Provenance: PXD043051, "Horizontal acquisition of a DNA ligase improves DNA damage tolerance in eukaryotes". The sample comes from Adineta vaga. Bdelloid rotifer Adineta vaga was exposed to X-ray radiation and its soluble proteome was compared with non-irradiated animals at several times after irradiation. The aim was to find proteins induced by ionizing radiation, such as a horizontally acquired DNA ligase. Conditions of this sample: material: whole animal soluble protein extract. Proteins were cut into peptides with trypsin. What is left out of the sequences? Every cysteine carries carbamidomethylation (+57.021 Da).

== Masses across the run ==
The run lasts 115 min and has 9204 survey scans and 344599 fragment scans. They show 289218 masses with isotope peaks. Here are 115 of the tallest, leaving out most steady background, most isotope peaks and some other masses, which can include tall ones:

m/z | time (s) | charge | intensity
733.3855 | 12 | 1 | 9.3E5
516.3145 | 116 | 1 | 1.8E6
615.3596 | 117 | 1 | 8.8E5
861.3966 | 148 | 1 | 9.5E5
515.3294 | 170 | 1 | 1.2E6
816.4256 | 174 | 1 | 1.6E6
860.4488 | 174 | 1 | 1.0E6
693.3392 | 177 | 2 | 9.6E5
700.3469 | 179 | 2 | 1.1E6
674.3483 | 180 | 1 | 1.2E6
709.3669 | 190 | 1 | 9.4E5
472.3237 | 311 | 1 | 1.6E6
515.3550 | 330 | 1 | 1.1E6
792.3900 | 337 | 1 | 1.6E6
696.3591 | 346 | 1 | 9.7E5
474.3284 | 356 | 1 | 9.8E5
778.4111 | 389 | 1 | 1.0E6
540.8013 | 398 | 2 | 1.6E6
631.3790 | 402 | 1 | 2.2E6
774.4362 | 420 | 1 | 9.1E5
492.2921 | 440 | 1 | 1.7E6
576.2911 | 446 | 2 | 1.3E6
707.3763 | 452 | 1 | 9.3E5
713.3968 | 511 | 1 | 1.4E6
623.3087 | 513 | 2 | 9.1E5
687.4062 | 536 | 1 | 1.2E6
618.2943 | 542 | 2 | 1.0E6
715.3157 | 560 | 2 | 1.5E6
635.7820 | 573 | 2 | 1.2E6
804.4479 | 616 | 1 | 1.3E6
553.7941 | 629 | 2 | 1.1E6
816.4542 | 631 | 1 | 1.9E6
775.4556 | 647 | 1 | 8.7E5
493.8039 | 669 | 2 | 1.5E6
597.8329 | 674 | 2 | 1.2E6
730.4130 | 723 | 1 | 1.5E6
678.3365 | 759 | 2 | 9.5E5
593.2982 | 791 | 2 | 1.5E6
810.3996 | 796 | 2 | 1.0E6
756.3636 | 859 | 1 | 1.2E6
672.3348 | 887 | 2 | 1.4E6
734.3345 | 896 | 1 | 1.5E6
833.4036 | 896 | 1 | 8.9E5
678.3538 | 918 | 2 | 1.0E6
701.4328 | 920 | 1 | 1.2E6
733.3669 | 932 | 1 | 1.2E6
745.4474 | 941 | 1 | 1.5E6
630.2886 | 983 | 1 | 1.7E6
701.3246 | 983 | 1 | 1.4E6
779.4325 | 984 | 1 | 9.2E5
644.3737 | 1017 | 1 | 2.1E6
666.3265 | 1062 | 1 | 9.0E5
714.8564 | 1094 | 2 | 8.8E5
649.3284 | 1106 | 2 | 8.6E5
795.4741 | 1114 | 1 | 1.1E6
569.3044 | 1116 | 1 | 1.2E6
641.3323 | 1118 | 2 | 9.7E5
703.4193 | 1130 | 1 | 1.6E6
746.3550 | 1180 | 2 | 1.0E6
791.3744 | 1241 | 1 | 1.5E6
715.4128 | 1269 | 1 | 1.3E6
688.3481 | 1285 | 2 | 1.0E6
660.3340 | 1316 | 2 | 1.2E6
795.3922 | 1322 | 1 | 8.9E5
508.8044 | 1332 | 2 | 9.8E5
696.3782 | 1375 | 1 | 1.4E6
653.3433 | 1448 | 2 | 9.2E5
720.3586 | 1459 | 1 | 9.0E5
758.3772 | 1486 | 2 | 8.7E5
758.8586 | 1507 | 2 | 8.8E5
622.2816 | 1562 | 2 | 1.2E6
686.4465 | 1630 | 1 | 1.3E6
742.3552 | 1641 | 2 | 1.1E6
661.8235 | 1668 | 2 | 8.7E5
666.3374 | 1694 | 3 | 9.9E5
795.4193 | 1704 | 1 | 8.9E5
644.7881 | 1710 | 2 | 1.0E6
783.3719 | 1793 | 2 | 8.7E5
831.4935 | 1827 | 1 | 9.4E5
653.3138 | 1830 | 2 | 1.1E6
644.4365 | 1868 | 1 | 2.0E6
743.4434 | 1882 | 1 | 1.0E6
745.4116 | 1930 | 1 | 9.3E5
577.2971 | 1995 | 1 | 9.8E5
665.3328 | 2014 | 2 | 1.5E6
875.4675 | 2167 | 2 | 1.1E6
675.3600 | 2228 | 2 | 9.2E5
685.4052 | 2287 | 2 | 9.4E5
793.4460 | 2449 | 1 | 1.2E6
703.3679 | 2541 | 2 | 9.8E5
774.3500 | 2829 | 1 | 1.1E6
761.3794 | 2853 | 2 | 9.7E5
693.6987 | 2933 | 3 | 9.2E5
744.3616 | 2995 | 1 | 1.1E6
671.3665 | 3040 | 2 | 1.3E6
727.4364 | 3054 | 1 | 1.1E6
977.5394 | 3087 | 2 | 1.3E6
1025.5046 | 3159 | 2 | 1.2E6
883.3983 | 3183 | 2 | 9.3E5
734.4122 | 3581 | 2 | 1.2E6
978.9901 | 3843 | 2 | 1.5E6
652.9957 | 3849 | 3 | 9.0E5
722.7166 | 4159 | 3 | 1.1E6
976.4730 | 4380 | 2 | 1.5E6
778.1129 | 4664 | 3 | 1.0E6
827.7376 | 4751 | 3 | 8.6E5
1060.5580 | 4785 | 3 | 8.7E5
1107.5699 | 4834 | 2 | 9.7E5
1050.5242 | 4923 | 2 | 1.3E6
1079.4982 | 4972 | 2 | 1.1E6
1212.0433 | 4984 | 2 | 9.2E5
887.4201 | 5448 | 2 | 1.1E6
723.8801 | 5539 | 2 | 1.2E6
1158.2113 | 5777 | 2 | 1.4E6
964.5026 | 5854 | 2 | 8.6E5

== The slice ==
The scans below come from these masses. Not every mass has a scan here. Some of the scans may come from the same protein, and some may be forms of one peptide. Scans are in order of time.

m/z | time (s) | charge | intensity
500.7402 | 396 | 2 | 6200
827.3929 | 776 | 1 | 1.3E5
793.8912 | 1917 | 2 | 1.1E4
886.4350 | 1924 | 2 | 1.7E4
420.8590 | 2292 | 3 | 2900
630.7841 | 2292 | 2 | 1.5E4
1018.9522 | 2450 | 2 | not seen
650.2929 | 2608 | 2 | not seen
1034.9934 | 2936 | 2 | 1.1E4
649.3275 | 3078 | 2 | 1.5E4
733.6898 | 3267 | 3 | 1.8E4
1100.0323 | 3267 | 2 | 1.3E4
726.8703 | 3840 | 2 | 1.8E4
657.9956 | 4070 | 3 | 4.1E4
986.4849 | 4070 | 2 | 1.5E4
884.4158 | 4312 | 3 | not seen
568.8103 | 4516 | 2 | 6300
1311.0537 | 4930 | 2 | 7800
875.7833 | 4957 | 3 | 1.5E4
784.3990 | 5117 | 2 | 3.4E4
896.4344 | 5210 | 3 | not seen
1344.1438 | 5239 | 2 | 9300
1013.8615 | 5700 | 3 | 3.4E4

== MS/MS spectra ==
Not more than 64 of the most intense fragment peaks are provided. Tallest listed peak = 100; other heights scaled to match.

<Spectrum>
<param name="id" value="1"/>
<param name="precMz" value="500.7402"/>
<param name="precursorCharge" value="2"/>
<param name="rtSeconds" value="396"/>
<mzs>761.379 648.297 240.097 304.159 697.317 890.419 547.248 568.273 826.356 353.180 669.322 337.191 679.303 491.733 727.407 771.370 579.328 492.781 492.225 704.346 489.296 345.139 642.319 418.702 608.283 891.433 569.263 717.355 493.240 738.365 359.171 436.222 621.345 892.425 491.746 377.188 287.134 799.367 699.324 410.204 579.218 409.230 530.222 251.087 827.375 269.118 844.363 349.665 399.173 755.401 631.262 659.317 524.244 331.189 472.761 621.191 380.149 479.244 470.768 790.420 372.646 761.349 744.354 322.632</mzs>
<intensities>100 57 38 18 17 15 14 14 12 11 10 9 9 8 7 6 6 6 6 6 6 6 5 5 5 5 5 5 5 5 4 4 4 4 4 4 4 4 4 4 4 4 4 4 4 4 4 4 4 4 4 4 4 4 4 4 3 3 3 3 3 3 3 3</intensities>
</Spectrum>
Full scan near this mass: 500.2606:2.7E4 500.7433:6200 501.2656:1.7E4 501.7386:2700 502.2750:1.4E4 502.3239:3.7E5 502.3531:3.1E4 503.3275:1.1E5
Identified fragments: 761.38 y6 | 648.30 y5 | 240.10 b2 | 304.16 y2 | 697.32 b6 | 547.25 y4 | 568.27 b5 | 826.36 b7 | 353.18 b3 | 669.32 a6 | 679.30 b6-H2O | 491.73 parent-H2O^2 | 492.23 parent-NH3^2 | 345.14 TNE internal | 436.22 b4-H2O | 287.13 y2-NH3 | 530.22 y4-NH3 | 631.26 y5-NH3 | 744.35 y6-NH3
Leading candidate: QE(-h2o)LTNEER [possible]
From: Uncharacterized protein (EDS130_LOCUS22567, A0A814SPP9, Adineta ricciae), if the peptide is right

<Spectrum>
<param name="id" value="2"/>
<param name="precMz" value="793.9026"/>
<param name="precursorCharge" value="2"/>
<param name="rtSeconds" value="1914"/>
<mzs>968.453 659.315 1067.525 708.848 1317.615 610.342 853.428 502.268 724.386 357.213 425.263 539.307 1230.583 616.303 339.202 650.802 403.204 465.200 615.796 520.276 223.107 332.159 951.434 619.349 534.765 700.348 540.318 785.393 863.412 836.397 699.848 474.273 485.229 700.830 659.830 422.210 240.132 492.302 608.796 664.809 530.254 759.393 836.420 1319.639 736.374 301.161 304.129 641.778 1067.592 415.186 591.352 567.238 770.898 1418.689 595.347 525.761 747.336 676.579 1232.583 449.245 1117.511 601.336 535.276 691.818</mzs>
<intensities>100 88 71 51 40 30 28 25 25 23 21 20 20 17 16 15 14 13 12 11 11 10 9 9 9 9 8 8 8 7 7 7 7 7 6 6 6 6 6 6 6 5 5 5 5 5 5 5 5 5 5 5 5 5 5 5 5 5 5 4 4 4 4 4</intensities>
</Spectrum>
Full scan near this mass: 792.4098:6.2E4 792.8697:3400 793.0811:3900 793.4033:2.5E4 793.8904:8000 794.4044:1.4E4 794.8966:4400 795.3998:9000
Identified fragments: 968.45 y8 | 659.32 y11^2 | 1067.53 y9 | 708.85 y12^2 | 1317.62 y11 | 610.34 y5 | 853.43 y7 | 502.27 b5-H2O | 724.39 y6 | 357.21 b4 | 425.26 y3 | 539.31 y4 | 1230.58 y10 | 616.30 y10^2 iso1 | 339.20 b4-H2O | 650.80 y11-NH3^2 | 465.20 SYVD internal | 615.80 y10^2 | 520.28 b5 | 951.43 y8-NH3 | 619.35 b6 | 700.35 y12-H2O^2 iso1 | 785.39 parent-NH3^2 | 863.41 b8 | 836.40 y7-NH3 | 699.85 y12-H2O^2 | 591.35 a6 | 601.34 b6-H2O
Leading candidate: AVVSYVDENANHIR [confident]
From: F5/8 type C domain-containing protein (EDS130_LOCUS9019, A0A813YKQ6, Adineta ricciae)

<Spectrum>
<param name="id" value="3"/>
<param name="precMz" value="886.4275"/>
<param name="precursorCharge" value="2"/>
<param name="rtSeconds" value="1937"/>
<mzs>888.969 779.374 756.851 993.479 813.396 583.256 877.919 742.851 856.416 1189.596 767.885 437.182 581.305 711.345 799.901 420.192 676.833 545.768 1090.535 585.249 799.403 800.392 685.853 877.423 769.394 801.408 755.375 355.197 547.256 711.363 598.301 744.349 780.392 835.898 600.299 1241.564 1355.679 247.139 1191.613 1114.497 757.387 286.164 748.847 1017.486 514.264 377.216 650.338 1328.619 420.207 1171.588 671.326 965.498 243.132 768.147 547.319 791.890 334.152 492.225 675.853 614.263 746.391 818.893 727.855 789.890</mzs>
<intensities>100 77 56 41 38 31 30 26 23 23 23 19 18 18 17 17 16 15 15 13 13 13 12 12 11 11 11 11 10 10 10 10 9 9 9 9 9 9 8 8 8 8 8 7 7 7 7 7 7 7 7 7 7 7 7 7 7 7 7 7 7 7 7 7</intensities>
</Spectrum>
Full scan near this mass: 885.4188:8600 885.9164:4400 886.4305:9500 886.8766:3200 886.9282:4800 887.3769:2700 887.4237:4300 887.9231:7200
Identified fragments: 779.37 y6 | 756.85 b14^2 | 993.48 b10 | 813.40 b15^2 | 583.26 y4 | 877.92 parent-NH3^2 | 856.42 b9 | 1189.60 b12 | 420.19 y3 | 676.83 b13^2 | 545.77 b11^2 | 1090.54 b11 | 800.39 y14^2 | 877.42 parent-H2O^2 | 755.38 b8 | 355.20 b4-H2O | 835.90 y15^2 | 600.30 b7-H2O | 1241.56 y10 | 1017.49 y8 | 1328.62 y11 | 1171.59 b12-H2O | 243.13 y2-NH3
Leading candidate: TALSASSHTHPVYCLQ [confident]
From: Uncharacterized protein (EDS130_LOCUS22567, A0A814SPP9, Adineta ricciae)

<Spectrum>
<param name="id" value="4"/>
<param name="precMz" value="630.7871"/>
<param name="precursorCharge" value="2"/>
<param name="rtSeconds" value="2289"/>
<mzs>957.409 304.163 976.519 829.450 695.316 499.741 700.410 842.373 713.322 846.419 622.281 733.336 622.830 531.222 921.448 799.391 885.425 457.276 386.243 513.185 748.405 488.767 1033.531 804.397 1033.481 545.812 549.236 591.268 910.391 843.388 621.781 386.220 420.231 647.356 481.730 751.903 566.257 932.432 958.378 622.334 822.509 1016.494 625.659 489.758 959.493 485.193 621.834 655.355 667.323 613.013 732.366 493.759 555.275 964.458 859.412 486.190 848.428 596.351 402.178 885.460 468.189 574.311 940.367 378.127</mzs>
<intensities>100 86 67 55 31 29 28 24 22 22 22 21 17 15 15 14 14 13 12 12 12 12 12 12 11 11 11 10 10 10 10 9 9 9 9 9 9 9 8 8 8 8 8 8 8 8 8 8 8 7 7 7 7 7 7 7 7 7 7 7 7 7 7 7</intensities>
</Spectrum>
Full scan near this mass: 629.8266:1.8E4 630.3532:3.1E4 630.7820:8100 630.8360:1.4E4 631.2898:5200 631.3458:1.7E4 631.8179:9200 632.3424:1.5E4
Identified fragments: 957.41 b7 | 304.16 y2 | 695.32 b5 | 499.74 y7^2 | 842.37 b6 | 713.32 y5 | 622.28 parent-NH3^2 | 531.22 b4-NH3 | 549.24 y4-NH3 | 621.78 parent-H2O^2 | 566.26 y4 | 667.32 a5 | 402.18 b3-NH3 | 940.37 b7-NH3
Leading candidate: FDREFFDER [confident]
From: Uncharacterized protein (EDS130_LOCUS22567, A0A814SPP9, Adineta ricciae)

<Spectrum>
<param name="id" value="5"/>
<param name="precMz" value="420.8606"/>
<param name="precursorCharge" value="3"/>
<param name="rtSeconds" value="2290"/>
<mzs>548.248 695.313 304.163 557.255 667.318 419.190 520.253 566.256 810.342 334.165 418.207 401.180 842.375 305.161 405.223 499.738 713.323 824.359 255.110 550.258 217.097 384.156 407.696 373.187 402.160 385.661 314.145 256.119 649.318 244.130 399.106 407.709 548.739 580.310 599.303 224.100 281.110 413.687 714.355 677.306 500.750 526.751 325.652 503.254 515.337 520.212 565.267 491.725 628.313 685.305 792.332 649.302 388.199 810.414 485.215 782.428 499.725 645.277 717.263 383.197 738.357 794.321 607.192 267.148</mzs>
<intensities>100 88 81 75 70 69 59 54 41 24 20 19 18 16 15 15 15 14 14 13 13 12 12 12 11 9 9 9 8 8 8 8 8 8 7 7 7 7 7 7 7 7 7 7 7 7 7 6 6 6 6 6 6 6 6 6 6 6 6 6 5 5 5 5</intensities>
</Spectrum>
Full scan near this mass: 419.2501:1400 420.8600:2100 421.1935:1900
The same neutral mass as scan 4, at another charge and at about the same time. Recurring here: that scan's b5, b6, y2, y4, y5 and y7^2.
Identified fragments: 548.25 b4 | 695.31 b5 | 304.16 y2 | 557.26 y8^2 | 667.32 a5 | 419.19 y3 | 520.25 a4 | 566.26 y4 | 401.18 y3-H2O | 842.38 b6 | 499.74 y7^2 | 713.32 y5 | 824.36 b6-H2O | 402.16 y3-NH3 | 548.74 y8-NH3^2 | 677.31 b5-H2O
Leading candidate: FDREFFDER [confident]
From: Uncharacterized protein (EDS130_LOCUS22567, A0A814SPP9, Adineta ricciae)

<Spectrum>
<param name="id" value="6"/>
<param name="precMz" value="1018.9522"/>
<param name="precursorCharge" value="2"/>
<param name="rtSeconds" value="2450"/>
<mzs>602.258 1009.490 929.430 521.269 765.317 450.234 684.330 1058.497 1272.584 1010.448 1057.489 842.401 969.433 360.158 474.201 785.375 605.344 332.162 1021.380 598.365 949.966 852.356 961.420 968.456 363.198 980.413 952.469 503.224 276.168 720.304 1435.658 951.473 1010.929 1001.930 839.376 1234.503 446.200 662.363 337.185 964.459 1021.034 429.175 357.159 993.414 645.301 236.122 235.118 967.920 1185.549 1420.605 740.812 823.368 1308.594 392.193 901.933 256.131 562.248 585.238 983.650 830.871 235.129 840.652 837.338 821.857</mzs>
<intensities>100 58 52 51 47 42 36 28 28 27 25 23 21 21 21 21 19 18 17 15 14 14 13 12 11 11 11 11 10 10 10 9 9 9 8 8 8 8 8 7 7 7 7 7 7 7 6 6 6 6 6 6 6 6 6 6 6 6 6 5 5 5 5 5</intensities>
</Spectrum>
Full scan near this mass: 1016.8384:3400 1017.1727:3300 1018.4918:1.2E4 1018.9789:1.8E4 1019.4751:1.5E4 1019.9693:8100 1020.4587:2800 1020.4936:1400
Identified fragments: 602.26 b5 | 929.43 y9 | 521.27 y5 | 765.32 b6 | 450.23 y4 | 684.33 y6 | 1058.50 y10 iso1 | 1272.58 y12 | 1010.45 parent-NH3^2 | 1057.49 y10 | 842.40 y8 | 969.43 y17^2 | 360.16 b3 | 474.20 b4 | 785.38 y7 | 332.16 a3 | 852.36 b7 | 363.20 y3 | 980.41 b8 | 503.22 PYNQ internal | 276.17 y2 | 1435.66 y13 | 839.38 y15^2 | 1234.50 b11-H2O | 1185.55 y11 | 585.24 b5-NH3 | 830.87 y15-NH3^2
Leading candidate: (ac)-GPYNQYSQQSGTYASSTR [confident]
From: Uncharacterized protein (EDS130_LOCUS14379, A0A814G9A1, Adineta ricciae)

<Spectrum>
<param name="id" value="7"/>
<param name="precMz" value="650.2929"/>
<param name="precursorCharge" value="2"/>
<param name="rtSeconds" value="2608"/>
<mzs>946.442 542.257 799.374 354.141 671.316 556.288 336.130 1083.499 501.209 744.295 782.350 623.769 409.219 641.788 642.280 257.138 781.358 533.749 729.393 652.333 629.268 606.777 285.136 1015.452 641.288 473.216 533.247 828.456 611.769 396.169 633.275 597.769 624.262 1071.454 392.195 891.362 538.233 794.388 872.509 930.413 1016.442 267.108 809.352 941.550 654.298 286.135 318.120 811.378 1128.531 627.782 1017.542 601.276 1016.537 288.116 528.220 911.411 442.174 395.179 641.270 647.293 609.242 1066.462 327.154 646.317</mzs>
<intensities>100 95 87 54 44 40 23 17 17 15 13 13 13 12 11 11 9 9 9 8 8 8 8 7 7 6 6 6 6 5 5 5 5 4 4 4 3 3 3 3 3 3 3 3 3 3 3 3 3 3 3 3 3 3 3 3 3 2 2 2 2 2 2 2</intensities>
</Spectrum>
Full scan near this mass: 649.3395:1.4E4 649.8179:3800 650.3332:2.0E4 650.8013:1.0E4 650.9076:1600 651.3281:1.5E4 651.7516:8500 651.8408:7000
Identified fragments: 946.44 y7 | 542.26 y8^2 | 799.37 y6 | 354.14 b3 | 671.32 y5 | 556.29 y4 | 336.13 b3-H2O | 1083.50 y8 | 501.21 b4 | 744.30 b6 | 782.35 y6-NH3 | 409.22 y3 | 257.14 HF-CO internal | 781.36 y6-H2O | 629.27 b5 | 606.78 y9^2 | 285.14 HF internal | 641.29 parent-H2O^2 | 473.22 a4 | 533.25 y8-H2O^2 | 597.77 y9-H2O^2 | 392.20 y3-NH3 | 891.36 b7 | 538.23 FQDF internal | 267.11 EH internal | 601.28 a5 | 528.22 HFQD internal | 327.15 y5-H2O^2
Leading candidate: SEHFQDFFSR [confident]
From: Uncharacterized protein (EDS130_LOCUS22567, A0A814SPP9, Adineta ricciae)

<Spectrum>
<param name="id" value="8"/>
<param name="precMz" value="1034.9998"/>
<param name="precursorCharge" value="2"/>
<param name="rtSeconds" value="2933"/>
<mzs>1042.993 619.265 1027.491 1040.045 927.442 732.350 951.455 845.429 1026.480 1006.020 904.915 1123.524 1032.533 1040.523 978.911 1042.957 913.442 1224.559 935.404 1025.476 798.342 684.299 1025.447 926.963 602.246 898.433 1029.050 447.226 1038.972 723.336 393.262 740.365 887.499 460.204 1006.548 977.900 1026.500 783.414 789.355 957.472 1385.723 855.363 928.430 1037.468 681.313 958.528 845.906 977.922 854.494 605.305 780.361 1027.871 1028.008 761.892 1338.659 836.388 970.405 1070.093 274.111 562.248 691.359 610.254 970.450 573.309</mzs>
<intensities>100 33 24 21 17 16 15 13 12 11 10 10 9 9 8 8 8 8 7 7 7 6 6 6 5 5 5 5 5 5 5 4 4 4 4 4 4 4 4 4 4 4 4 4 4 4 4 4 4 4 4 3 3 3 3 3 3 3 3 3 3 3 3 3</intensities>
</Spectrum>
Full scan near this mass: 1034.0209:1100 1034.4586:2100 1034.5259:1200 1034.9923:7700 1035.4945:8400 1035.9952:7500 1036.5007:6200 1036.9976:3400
Identified fragments: 619.27 y6 | 732.35 y7 | 845.43 y8 | 1026.48 parent-NH3^2 | 1224.56 b10 | 798.34 b6 | 684.30 b5 | 602.25 y6-NH3 | 898.43 y16^2 | 447.23 y4 | 460.20 b3 | 1385.72 y13 | 855.36 b7 | 958.53 y9 | 761.89 y14^2 | 562.25 y5
Leading candidate: CLWSHNGQQIILGDDQGK [confident]
From: Uncharacterized protein (EDS130_LOCUS22567, A0A814SPP9, Adineta ricciae)

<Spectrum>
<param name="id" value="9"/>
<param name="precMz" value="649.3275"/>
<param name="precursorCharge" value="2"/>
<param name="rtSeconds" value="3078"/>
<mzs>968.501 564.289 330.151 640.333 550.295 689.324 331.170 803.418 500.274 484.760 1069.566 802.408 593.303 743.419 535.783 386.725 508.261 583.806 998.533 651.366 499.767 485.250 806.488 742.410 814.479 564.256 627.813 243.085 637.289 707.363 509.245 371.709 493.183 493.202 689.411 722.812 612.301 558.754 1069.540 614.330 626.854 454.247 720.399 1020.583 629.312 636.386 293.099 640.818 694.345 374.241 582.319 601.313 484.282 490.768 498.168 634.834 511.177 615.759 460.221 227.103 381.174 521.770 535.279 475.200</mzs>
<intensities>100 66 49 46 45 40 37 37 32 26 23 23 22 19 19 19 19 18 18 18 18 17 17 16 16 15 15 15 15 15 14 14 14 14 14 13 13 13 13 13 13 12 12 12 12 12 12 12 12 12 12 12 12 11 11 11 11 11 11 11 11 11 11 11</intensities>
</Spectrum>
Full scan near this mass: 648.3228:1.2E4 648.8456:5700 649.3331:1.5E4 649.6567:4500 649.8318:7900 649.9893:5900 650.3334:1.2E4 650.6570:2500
Identified fragments: 968.50 y8 | 330.15 b3 | 640.33 parent-H2O^2 | 484.76 y8^2 | 583.81 y10^2 | 742.41 y6 | 371.71 y6^2 | 1069.54 y9 | 640.82 parent-NH3^2 | 535.28 y9^2
Leading candidate: MPTPEPDILER [possible]
From: Uncharacterized protein (EDS130_LOCUS14379, A0A814G9A1, Adineta ricciae), if the peptide is right

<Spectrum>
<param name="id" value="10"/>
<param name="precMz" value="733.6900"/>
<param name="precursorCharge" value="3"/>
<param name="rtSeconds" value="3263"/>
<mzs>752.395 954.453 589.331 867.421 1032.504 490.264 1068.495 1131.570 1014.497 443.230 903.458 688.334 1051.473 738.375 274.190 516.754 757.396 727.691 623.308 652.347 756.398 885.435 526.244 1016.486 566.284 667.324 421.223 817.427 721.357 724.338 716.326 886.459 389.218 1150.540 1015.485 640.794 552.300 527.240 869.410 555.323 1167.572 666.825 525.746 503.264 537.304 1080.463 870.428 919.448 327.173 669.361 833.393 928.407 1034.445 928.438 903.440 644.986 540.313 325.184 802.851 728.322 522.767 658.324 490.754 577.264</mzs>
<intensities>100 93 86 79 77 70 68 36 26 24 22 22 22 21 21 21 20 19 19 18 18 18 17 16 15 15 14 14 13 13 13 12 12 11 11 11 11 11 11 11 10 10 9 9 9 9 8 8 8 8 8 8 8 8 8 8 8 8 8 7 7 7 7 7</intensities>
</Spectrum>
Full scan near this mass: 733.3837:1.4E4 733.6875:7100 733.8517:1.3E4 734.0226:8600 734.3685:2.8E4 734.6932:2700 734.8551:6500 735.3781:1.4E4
Identified fragments: 752.40 y6 | 954.45 y8 | 589.33 y5 | 867.42 y7 | 1032.50 b9 | 490.26 y4 | 1068.50 y9 | 1131.57 b10 | 1014.50 b9-H2O | 443.23 b8-H2O^2 | 903.46 b8 | 688.33 PLNSFE internal | 1051.47 y9-NH3 | 738.38 b7-H2O | 274.19 y2 | 516.75 b9^2 | 727.69 parent-H2O^3 | 623.31 b11^2 | 756.40 b7 | 885.44 b8-H2O | 526.24 y9-NH3^2 | 566.28 b10^2 | 667.32 b12^2 iso1 | 724.34 b13^2 | 389.22 y3 | 1150.54 y10-NH3 | 1015.49 b9-NH3 | 555.32 b5 | 1167.57 y10 | 666.83 b12^2 | 525.75 y9-H2O^2 | 537.30 b5-H2O | 870.43 y15-H2O^2 | 919.45 y16-NH3^2 | 327.17 b3-H2O | 669.36 b6
Leading candidate: ESKPLNSFEVNSDYVTDVR [confident]
From: Uncharacterized protein (EDS130_LOCUS22567, A0A814SPP9, Adineta ricciae)

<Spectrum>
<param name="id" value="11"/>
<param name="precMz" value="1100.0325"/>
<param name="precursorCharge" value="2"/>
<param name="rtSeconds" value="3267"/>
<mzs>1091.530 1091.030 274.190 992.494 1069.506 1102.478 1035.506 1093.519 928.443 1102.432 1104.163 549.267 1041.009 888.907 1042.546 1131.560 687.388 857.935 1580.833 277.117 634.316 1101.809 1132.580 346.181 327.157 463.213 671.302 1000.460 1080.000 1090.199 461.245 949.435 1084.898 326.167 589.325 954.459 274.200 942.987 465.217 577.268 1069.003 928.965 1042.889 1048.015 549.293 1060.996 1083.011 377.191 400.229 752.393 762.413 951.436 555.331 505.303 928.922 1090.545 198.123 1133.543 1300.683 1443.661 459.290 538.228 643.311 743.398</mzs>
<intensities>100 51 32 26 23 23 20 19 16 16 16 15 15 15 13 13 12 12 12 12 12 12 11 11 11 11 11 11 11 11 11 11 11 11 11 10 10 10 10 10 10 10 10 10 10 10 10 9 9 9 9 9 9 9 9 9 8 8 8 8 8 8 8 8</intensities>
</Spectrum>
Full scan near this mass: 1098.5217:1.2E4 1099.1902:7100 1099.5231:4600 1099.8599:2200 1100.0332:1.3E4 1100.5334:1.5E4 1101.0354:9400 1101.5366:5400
Same neutral mass as scan 10, at another charge and at about the same time. Recurring here: scan 10's b10, y2, y5, y6 and y8.
Identified fragments: 1091.53 parent-NH3^2 | 1091.03 parent-H2O^2 | 274.19 y2 | 1035.51 y18^2 | 1131.56 b10 | 463.21 SFEV internal | 589.33 y5 | 954.46 y8 | 752.39 y6 | 1443.66 y12
Leading candidate: ESKPLNSFEVNSDYVTDVR [probable]
From: Uncharacterized protein (EDS130_LOCUS22567, A0A814SPP9, Adineta ricciae)

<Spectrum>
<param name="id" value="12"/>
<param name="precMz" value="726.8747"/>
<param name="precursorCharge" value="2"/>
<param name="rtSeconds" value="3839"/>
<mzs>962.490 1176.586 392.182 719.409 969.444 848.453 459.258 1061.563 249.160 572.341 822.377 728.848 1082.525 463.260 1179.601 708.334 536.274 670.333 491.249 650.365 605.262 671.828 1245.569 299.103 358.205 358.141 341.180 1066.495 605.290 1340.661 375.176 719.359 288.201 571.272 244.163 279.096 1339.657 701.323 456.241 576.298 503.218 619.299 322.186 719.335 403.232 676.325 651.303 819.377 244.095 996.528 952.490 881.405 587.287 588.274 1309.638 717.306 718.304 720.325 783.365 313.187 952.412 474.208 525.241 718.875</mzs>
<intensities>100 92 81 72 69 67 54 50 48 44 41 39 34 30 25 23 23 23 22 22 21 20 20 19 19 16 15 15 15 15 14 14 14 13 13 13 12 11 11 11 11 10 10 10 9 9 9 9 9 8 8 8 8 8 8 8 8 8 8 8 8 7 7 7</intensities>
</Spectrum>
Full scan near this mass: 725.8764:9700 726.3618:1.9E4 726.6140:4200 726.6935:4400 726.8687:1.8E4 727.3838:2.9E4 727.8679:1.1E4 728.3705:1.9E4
Identified fragments: 962.49 y8 | 1176.59 y10 | 392.18 b3 | 719.41 y6 | 848.45 y7 | 459.26 y4 | 1061.56 y9 | 249.16 a2 | 572.34 y5 | 670.33 y11^2 | 491.25 b4 | 358.21 y3 | 341.18 y3-NH3 | 605.29 b5 | 1340.66 y11 iso1 | 244.16 y2 | 279.10 YD internal | 1339.66 y11 | 244.10 NE internal | 881.41 b7 | 587.29 b5-H2O | 588.27 b5-NH3 | 717.31 b6-NH3
Leading candidate: LYDVNEFLTNPK [confident]
From: Uncharacterized protein (EDS130_LOCUS22567, A0A814SPP9, Adineta ricciae)

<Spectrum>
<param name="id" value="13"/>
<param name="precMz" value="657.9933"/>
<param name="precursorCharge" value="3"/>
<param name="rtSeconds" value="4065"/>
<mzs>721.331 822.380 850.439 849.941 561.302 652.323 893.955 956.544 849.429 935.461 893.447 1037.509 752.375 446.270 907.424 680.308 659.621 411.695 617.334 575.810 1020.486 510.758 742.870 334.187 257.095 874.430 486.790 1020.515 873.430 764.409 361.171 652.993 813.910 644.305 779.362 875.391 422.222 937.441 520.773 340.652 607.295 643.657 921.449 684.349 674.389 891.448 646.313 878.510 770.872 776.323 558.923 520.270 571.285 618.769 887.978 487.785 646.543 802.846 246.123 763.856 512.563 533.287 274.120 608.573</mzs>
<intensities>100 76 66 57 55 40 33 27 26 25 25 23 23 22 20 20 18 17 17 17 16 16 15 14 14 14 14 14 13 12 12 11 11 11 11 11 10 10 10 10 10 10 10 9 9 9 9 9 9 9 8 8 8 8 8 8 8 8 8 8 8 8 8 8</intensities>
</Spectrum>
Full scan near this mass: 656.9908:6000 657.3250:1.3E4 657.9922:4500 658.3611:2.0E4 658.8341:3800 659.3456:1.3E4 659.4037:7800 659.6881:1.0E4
Identified fragments: 721.33 y6 | 822.38 y7 | 850.44 y15^2 iso1 | 849.94 y15^2 | 561.30 y5 | 652.32 parent-NH3^3 | 893.96 y16^2 iso1 | 935.46 y8 | 893.45 y16^2 | 1037.51 b9 | 446.27 y4 | 411.70 y7^2 | 617.33 b11-H2O^2 | 575.81 b10^2 | 742.87 y13-H2O^2 | 334.19 PVH internal | 361.17 y6^2 | 607.30 b5 | 246.12 a2 | 763.86 b13^2 | 274.12 b2
Leading candidate: WSPVHPSVFLTCDITGR [confident]
From: Uncharacterized protein (EDS130_LOCUS22567, A0A814SPP9, Adineta ricciae)

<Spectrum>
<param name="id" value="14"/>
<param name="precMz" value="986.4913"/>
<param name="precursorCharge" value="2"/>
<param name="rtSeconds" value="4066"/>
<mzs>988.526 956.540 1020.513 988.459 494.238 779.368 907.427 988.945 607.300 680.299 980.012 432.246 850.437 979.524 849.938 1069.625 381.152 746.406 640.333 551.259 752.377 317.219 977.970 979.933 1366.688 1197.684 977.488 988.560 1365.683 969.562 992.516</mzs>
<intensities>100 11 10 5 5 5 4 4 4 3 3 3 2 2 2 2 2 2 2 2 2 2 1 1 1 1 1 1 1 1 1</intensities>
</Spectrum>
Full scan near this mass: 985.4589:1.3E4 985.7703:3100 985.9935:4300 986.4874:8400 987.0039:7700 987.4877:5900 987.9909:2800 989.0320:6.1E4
Identified fragments: 607.30 b5 | 850.44 y15^2 iso1 | 849.94 y15^2 | 977.97 parent-NH3^2 | 1366.69 y12 iso1 | 977.49 parent-H2O^2 | 1365.68 y12
Leading candidate: WSPVHPSVFLTCDITGR [possible]
From: Uncharacterized protein (EDS130_LOCUS22567, A0A814SPP9, Adineta ricciae), if the peptide is right

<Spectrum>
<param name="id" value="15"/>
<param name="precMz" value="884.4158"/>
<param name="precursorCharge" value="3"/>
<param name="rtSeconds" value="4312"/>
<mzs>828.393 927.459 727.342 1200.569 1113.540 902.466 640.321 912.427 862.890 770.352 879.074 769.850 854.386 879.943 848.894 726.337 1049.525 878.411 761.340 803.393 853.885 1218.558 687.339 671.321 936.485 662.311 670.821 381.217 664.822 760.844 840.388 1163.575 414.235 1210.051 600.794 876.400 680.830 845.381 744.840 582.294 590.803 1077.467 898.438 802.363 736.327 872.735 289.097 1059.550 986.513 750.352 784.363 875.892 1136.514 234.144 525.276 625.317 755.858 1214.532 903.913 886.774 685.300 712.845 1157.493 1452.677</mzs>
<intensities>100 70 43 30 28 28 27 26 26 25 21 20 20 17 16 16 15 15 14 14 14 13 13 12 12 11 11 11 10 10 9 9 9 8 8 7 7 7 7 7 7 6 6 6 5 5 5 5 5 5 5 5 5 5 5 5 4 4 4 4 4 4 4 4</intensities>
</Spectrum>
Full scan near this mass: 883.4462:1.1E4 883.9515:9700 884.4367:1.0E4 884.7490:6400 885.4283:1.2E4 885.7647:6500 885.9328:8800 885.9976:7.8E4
Identified fragments: 828.39 y7 | 927.46 y8 | 727.34 y6 | 1200.57 y10 | 1113.54 y9 | 902.47 b8 | 640.32 b6 | 912.43 b15^2 | 862.89 b14^2 | 770.35 b13^2 iso1 | 769.85 b13^2 | 854.39 b14-NH3^2 | 726.34 b12^2 | 1049.53 b9 | 878.41 parent-H2O^3 | 761.34 b13-NH3^2 | 803.39 b7 | 853.89 b14-H2O^2 | 1218.56 y20^2 | 687.34 PTPEYV internal | 662.31 b11^2 | 381.22 y3 | 664.82 y11^2 | 760.84 b13-H2O^2 | 1163.58 b10 | 414.24 b4 | 1210.05 y20-NH3^2 | 600.79 y10^2 | 744.84 y12^2 | 582.29 b10^2 | 1077.47 b18-H2O^2 | 736.33 y12-NH3^2 | 289.10 CQ internal | 234.14 y2 | 525.28 b9^2 | 903.91 b15-NH3^2
Leading candidate: SKPTPEYVFNCQSWVTSCVFSK [confident]
From: Uncharacterized protein (EDS130_LOCUS22567, A0A814SPP9, Adineta ricciae)

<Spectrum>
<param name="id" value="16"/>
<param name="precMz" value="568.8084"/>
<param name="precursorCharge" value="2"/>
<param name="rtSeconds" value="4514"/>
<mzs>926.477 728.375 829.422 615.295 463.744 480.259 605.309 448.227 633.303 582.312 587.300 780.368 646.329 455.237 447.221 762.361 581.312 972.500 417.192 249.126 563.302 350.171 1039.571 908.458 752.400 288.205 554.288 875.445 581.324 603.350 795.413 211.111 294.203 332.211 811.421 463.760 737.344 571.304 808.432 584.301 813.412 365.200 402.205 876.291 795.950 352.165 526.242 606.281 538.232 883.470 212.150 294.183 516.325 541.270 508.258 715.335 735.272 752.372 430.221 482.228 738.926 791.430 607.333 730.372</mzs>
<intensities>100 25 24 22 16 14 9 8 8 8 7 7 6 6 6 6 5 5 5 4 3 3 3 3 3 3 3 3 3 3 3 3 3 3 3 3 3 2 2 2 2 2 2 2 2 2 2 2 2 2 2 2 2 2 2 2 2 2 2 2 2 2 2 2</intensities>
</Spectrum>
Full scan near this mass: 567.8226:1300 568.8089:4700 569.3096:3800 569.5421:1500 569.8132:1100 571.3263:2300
Identified fragments: no assignments
Leading candidate: no reliable match

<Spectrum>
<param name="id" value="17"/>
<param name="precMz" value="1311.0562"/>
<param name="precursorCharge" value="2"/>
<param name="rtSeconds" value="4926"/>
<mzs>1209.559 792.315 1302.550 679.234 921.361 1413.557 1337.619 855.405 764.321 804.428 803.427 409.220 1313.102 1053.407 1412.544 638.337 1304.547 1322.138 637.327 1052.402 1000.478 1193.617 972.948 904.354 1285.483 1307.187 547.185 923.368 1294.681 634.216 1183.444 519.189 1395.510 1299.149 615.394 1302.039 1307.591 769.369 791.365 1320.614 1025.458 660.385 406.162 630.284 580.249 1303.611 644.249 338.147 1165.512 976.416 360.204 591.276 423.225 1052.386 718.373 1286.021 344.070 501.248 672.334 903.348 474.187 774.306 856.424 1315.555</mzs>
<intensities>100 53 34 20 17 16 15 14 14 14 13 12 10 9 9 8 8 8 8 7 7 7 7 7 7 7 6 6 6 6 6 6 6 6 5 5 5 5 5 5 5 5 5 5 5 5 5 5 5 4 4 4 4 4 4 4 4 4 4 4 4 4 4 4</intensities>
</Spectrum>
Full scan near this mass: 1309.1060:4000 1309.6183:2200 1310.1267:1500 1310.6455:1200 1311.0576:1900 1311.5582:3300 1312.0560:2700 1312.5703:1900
Identified fragments: 1209.56 y10 | 792.32 b6 | 1302.55 parent-NH3^2 | 679.23 b5 | 921.36 b7 | 1337.62 y11 | 855.41 y7 | 764.32 a6 | 409.22 y3 | 1053.41 b8 iso1 | 1412.54 b11 | 637.33 y5 | 1052.40 b8 | 547.19 b4-H2O | 1183.44 b9 | 1395.51 b11-NH3 | 1302.04 parent-H2O^2 | 1165.51 y19^2 | 501.25 SWNI internal | 903.35 b7-H2O | 774.31 b6-H2O
Leading candidate: MCSWNIEMMTQPQESMDLAYR [confident]
From: Uncharacterized protein (EDS130_LOCUS22567, A0A814SPP9, Adineta ricciae)

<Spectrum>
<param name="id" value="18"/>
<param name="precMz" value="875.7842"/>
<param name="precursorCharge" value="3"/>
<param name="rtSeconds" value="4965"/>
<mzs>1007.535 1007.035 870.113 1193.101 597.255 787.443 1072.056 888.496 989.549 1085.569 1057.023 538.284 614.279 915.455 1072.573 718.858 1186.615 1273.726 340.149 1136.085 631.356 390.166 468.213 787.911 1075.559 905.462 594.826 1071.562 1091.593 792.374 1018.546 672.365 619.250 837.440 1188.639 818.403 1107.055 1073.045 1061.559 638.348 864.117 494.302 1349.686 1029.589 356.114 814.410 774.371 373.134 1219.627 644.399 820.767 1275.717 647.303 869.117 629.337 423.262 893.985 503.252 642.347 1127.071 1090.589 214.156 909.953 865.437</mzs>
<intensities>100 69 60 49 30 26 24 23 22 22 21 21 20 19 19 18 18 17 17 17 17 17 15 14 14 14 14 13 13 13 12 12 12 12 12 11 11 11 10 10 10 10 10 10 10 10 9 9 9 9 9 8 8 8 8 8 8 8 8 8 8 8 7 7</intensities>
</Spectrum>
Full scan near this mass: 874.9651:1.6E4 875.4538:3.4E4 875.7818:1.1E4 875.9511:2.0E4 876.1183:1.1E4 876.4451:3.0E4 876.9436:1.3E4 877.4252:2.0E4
Identified fragments: no assignments
Leading candidate: none found

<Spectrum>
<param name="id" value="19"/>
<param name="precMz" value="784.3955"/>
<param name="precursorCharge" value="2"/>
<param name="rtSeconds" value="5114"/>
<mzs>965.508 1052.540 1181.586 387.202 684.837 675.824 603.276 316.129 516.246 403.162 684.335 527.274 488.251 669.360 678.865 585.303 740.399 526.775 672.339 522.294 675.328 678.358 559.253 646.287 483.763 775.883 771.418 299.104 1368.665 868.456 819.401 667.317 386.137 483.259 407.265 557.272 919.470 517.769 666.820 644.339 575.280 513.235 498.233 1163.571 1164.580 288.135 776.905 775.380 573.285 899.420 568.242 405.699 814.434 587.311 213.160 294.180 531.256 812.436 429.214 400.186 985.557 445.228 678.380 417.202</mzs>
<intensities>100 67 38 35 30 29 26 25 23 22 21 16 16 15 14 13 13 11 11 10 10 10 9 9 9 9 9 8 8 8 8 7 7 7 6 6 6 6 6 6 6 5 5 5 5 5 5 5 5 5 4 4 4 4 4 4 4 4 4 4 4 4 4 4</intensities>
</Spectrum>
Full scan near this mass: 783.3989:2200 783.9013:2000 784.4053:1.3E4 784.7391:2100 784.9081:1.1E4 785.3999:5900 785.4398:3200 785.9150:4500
Identified fragments: 965.51 y8 | 1052.54 y9 | 1181.59 y10 | 387.20 b3 | 684.84 y11^2 iso1 | 675.82 y11-NH3^2 | 603.28 b5 | 316.13 WE internal | 516.25 b4 | 403.16 WES internal | 684.34 y11^2 | 488.25 a4 | 669.36 y5 | 740.40 y6 | 526.78 y9^2 | 672.34 PQAFDI internal | 522.29 y4 | 675.33 y11-H2O^2 | 559.25 PQAFD internal | 775.88 parent-NH3^2 | 868.46 y7 | 483.26 y8^2 | 407.27 y3 | 517.77 y9-H2O^2 | 575.28 a5 | 498.23 b4-H2O | 1163.57 y10-H2O | 1164.58 y10-H2O iso1 | 288.14 WE-CO internal | 775.38 parent-H2O^2 | 899.42 b8 | 294.18 y2 | 429.21 LWE internal
Leading candidate: SLWESPQAFDIFK [possible]; alternatively SLWESPQAFDLFK [possible]
From: Uncharacterized protein (EDS130_LOCUS22567, A0A814SPP9, Adineta ricciae)

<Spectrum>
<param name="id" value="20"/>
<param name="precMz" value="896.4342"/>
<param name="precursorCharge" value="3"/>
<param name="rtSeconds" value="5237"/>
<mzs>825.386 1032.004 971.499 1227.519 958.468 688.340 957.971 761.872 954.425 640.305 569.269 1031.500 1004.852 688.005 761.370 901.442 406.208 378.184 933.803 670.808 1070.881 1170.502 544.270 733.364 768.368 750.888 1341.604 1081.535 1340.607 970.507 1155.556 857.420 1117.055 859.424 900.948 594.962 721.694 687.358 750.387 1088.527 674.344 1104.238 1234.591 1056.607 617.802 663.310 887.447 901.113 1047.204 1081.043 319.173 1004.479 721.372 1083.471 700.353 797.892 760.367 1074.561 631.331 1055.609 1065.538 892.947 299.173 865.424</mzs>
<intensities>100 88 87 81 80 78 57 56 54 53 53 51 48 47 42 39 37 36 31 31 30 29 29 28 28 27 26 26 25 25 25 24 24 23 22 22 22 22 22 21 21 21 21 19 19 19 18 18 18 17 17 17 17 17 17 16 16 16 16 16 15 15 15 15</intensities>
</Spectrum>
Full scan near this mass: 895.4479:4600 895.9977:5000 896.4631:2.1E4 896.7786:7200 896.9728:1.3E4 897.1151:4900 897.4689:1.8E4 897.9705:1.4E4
Identified fragments: 825.39 y8 | 1227.52 y12 | 954.43 y9 | 640.31 y6 | 569.27 y5 | 406.21 y4 | 378.18 b3 | 670.81 y13^2 | 1170.50 y11 | 768.37 y7 | 1341.60 y13 iso1 | 1340.61 y13 | 1155.56 y22^2 | 1234.59 b11 | 319.17 y3 | 1083.47 y10 | 760.37 b7 | 631.33 b6
Leading candidate: MVFPGVEVNNFIIGSEEGQAYSGSR [confident]
From: a variant or close relative of Uncharacterized protein (EDS130_LOCUS22567, A0A814SPP9, Adineta ricciae)

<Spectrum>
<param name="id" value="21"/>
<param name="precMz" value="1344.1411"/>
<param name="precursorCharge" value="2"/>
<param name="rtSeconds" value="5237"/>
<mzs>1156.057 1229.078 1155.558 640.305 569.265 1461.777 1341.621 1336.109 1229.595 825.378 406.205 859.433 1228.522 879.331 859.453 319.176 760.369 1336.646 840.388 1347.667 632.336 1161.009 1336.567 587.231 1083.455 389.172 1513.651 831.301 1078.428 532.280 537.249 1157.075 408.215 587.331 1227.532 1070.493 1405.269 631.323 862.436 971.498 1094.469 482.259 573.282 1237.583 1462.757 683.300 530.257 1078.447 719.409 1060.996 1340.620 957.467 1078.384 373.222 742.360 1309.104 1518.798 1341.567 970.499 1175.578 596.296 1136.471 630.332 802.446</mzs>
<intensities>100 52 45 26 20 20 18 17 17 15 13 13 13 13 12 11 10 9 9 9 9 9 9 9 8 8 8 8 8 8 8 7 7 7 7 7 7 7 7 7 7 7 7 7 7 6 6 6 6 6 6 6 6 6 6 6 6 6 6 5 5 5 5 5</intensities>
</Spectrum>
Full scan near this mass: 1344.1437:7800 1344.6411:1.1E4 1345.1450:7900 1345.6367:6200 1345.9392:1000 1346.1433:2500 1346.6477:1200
The same neutral mass as scan 20, in a different charge state and at about the same time. Recurring here: that scan's y4, y5, y6, y8, y10, y12, y13 and y22^2.
Identified fragments: 1156.06 y22^2 iso1 | 1229.08 y23^2 | 1155.56 y22^2 | 640.31 y6 | 569.27 y5 | 825.38 y8 | 406.21 y4 | 859.43 b8 | 319.18 y3 | 760.37 b7 | 1347.67 b12 | 1083.46 y10 | 389.17 y4-NH3 | 1227.53 y12 | 1070.49 b10-NH3 | 631.32 b6 | 482.26 PGVEV internal | 1340.62 y13 | 742.36 b7-H2O
Leading candidate: MVFPGVEVNNFIIGSEEGQAYSGSR [confident]
From: a variant or close relative of Uncharacterized protein (EDS130_LOCUS22567, A0A814SPP9, Adineta ricciae)

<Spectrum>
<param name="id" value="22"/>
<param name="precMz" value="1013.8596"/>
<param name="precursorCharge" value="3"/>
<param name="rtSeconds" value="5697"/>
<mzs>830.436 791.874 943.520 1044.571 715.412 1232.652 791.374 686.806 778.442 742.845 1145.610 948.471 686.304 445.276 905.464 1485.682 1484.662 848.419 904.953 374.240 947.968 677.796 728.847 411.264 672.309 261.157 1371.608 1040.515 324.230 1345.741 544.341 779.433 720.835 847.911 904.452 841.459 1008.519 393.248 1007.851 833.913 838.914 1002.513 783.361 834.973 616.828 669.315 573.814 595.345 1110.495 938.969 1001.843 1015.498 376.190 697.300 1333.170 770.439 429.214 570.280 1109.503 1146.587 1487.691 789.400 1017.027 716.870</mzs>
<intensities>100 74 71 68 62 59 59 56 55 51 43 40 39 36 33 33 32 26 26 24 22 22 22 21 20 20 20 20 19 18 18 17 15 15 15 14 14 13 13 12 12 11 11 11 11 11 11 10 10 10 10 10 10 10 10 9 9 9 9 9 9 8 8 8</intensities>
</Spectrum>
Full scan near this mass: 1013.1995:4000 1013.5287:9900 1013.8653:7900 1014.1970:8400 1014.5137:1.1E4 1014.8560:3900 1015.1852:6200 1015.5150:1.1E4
Identified fragments: 830.44 y8 | 791.87 b13^2 iso1 | 943.52 y9 | 1044.57 y10 | 715.41 y7 | 1232.65 y12 | 791.37 b13^2 | 686.81 b11^2 iso1 | 778.44 y15^2 | 742.85 b12^2 | 1145.61 y11 | 948.47 b16^2 iso1 | 686.30 b11^2 | 445.28 y4 | 1484.66 b12 | 848.42 b14^2 iso1 | 904.95 b15^2 iso1 | 374.24 y3 | 947.97 b16^2 | 677.80 b11-NH3^2 | 411.26 PLLS internal | 261.16 y2 | 1371.61 b11 | 1040.52 b8 | 324.23 LPL internal | 1345.74 y13 | 544.34 y5 | 847.91 b14^2 | 904.45 b15^2 | 1007.85 parent-H2O^3 | 838.91 b14-H2O^2 | 834.97 y16^2 | 616.83 y12^2 | 938.97 b16-H2O^2 | 376.19 b3 | 789.40 b6
Leading candidate: FDIWNLNHDSELPLLSTTLDGNVALNK [confident]
From: Uncharacterized protein (EDS130_LOCUS22567, A0A814SPP9, Adineta ricciae)

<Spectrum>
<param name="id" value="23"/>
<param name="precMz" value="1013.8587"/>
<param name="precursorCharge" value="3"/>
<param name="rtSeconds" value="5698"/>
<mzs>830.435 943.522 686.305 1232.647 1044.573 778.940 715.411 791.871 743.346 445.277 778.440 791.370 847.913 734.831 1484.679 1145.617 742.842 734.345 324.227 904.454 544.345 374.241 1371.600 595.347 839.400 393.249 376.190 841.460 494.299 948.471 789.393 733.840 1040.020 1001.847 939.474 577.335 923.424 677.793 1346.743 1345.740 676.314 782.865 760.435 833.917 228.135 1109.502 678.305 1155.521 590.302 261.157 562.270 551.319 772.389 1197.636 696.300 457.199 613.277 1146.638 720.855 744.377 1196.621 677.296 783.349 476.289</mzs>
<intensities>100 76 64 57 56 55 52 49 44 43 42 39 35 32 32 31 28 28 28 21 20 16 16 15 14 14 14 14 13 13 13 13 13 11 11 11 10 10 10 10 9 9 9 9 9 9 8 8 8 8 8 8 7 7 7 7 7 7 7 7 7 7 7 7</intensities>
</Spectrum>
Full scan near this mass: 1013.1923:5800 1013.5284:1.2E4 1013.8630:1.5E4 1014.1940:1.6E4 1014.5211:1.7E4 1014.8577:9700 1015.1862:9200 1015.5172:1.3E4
Same precursor as scan 22 and at about the same time. Shared peaks include scan 22's y7, y8, y9, y10, y11, y12, y13 and y15^2.
Identified fragments: 830.44 y8 | 943.52 y9 | 686.31 b11^2 | 1232.65 y12 | 1044.57 y10 | 778.94 y15^2 iso1 | 715.41 y7 | 791.87 b13^2 iso1 | 743.35 b12^2 iso1 | 445.28 y4 | 778.44 y15^2 | 791.37 b13^2 | 847.91 b14^2 | 1484.68 b12 | 1145.62 y11 | 742.84 b12^2 | 324.23 LPL internal | 904.45 b15^2 | 544.35 y5 | 374.24 y3 | 1371.60 b11 | 839.40 b14-NH3^2 | 376.19 b3 | 789.39 b6 | 733.84 b12-H2O^2 | 1040.02 b18-H2O^2 | 677.79 b11-NH3^2 | 1346.74 y13 iso1 | 1345.74 y13 | 676.31 b5 | 782.87 b13-NH3^2 | 228.14 NL internal | 1155.52 b9 | 261.16 y2 | 562.27 b4 | 677.30 b11-H2O^2
Leading candidate: FDIWNLNHDSELPLLSTTLDGNVALNK [confident]
From: Uncharacterized protein (EDS130_LOCUS22567, A0A814SPP9, Adineta ricciae)

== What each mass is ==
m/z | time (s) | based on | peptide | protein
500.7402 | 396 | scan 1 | QE(-h2o)LTNEER (uncertain) | Uncharacterized protein (A0A814SPP9), if the peptide is right
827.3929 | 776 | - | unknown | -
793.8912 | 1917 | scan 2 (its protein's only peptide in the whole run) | AVVSYVDENANHIR | F5/8 type C domain-containing protein (A0A813YKQ6) (rests on one peptide)
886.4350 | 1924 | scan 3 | TALSASSHTHPVYCLQ | Uncharacterized protein (A0A814SPP9)
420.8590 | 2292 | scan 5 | FDREFFDER | Uncharacterized protein (A0A814SPP9)
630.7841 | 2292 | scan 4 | FDREFFDER | Uncharacterized protein (A0A814SPP9)
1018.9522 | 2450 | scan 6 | (ac)-GPYNQYSQQSGTYASSTR | Uncharacterized protein (A0A814G9A1)
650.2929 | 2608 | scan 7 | SEHFQDFFSR | Uncharacterized protein (A0A814SPP9)
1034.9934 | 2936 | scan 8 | CLWSHNGQQIILGDDQGK | Uncharacterized protein (A0A814SPP9)
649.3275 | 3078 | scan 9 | MPTPEPDILER (only a guess) | Uncharacterized protein (A0A814G9A1), if the peptide is right
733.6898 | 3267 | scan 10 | ESKPLNSFEVNSDYVTDVR | Uncharacterized protein (A0A814SPP9)
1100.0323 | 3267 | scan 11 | ESKPLNSFEVNSDYVTDVR | Uncharacterized protein (A0A814SPP9)
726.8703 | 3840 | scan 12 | LYDVNEFLTNPK | Uncharacterized protein (A0A814SPP9)
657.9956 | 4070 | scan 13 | WSPVHPSVFLTCDITGR | Uncharacterized protein (A0A814SPP9)
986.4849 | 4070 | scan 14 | WSPVHPSVFLTCDITGR (uncertain) | Uncharacterized protein (A0A814SPP9), if the peptide is right
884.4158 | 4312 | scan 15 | SKPTPEYVFNCQSWVTSCVFSK | Uncharacterized protein (A0A814SPP9)
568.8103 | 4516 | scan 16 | unknown | -
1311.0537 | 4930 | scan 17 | MCSWNIEMMTQPQESMDLAYR | Uncharacterized protein (A0A814SPP9)
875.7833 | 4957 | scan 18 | unknown | -
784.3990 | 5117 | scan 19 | SLWESPQAFDIFK (I or L uncertain) | Uncharacterized protein (A0A814SPP9)
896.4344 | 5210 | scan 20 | MVFPGVEVNNFIIGSEEGQAYSGSR | a variant or close relative of Uncharacterized protein (A0A814SPP9)
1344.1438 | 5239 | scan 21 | MVFPGVEVNNFIIGSEEGQAYSGSR | a variant or close relative of Uncharacterized protein (A0A814SPP9)
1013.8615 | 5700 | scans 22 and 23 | FDIWNLNHDSELPLLSTTLDGNVALNK | Uncharacterized protein (A0A814SPP9)

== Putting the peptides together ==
- Scans 3, 4, 5, 7, 8, 10, 11, 12, 13, 15, 17, 19, 20, 21, 22 and 23: 12 peptides of Uncharacterized protein (EDS130_LOCUS22567, A0A814SPP9, Adineta ricciae) or of its close relatives. Scans 1 and 14 may belong here too.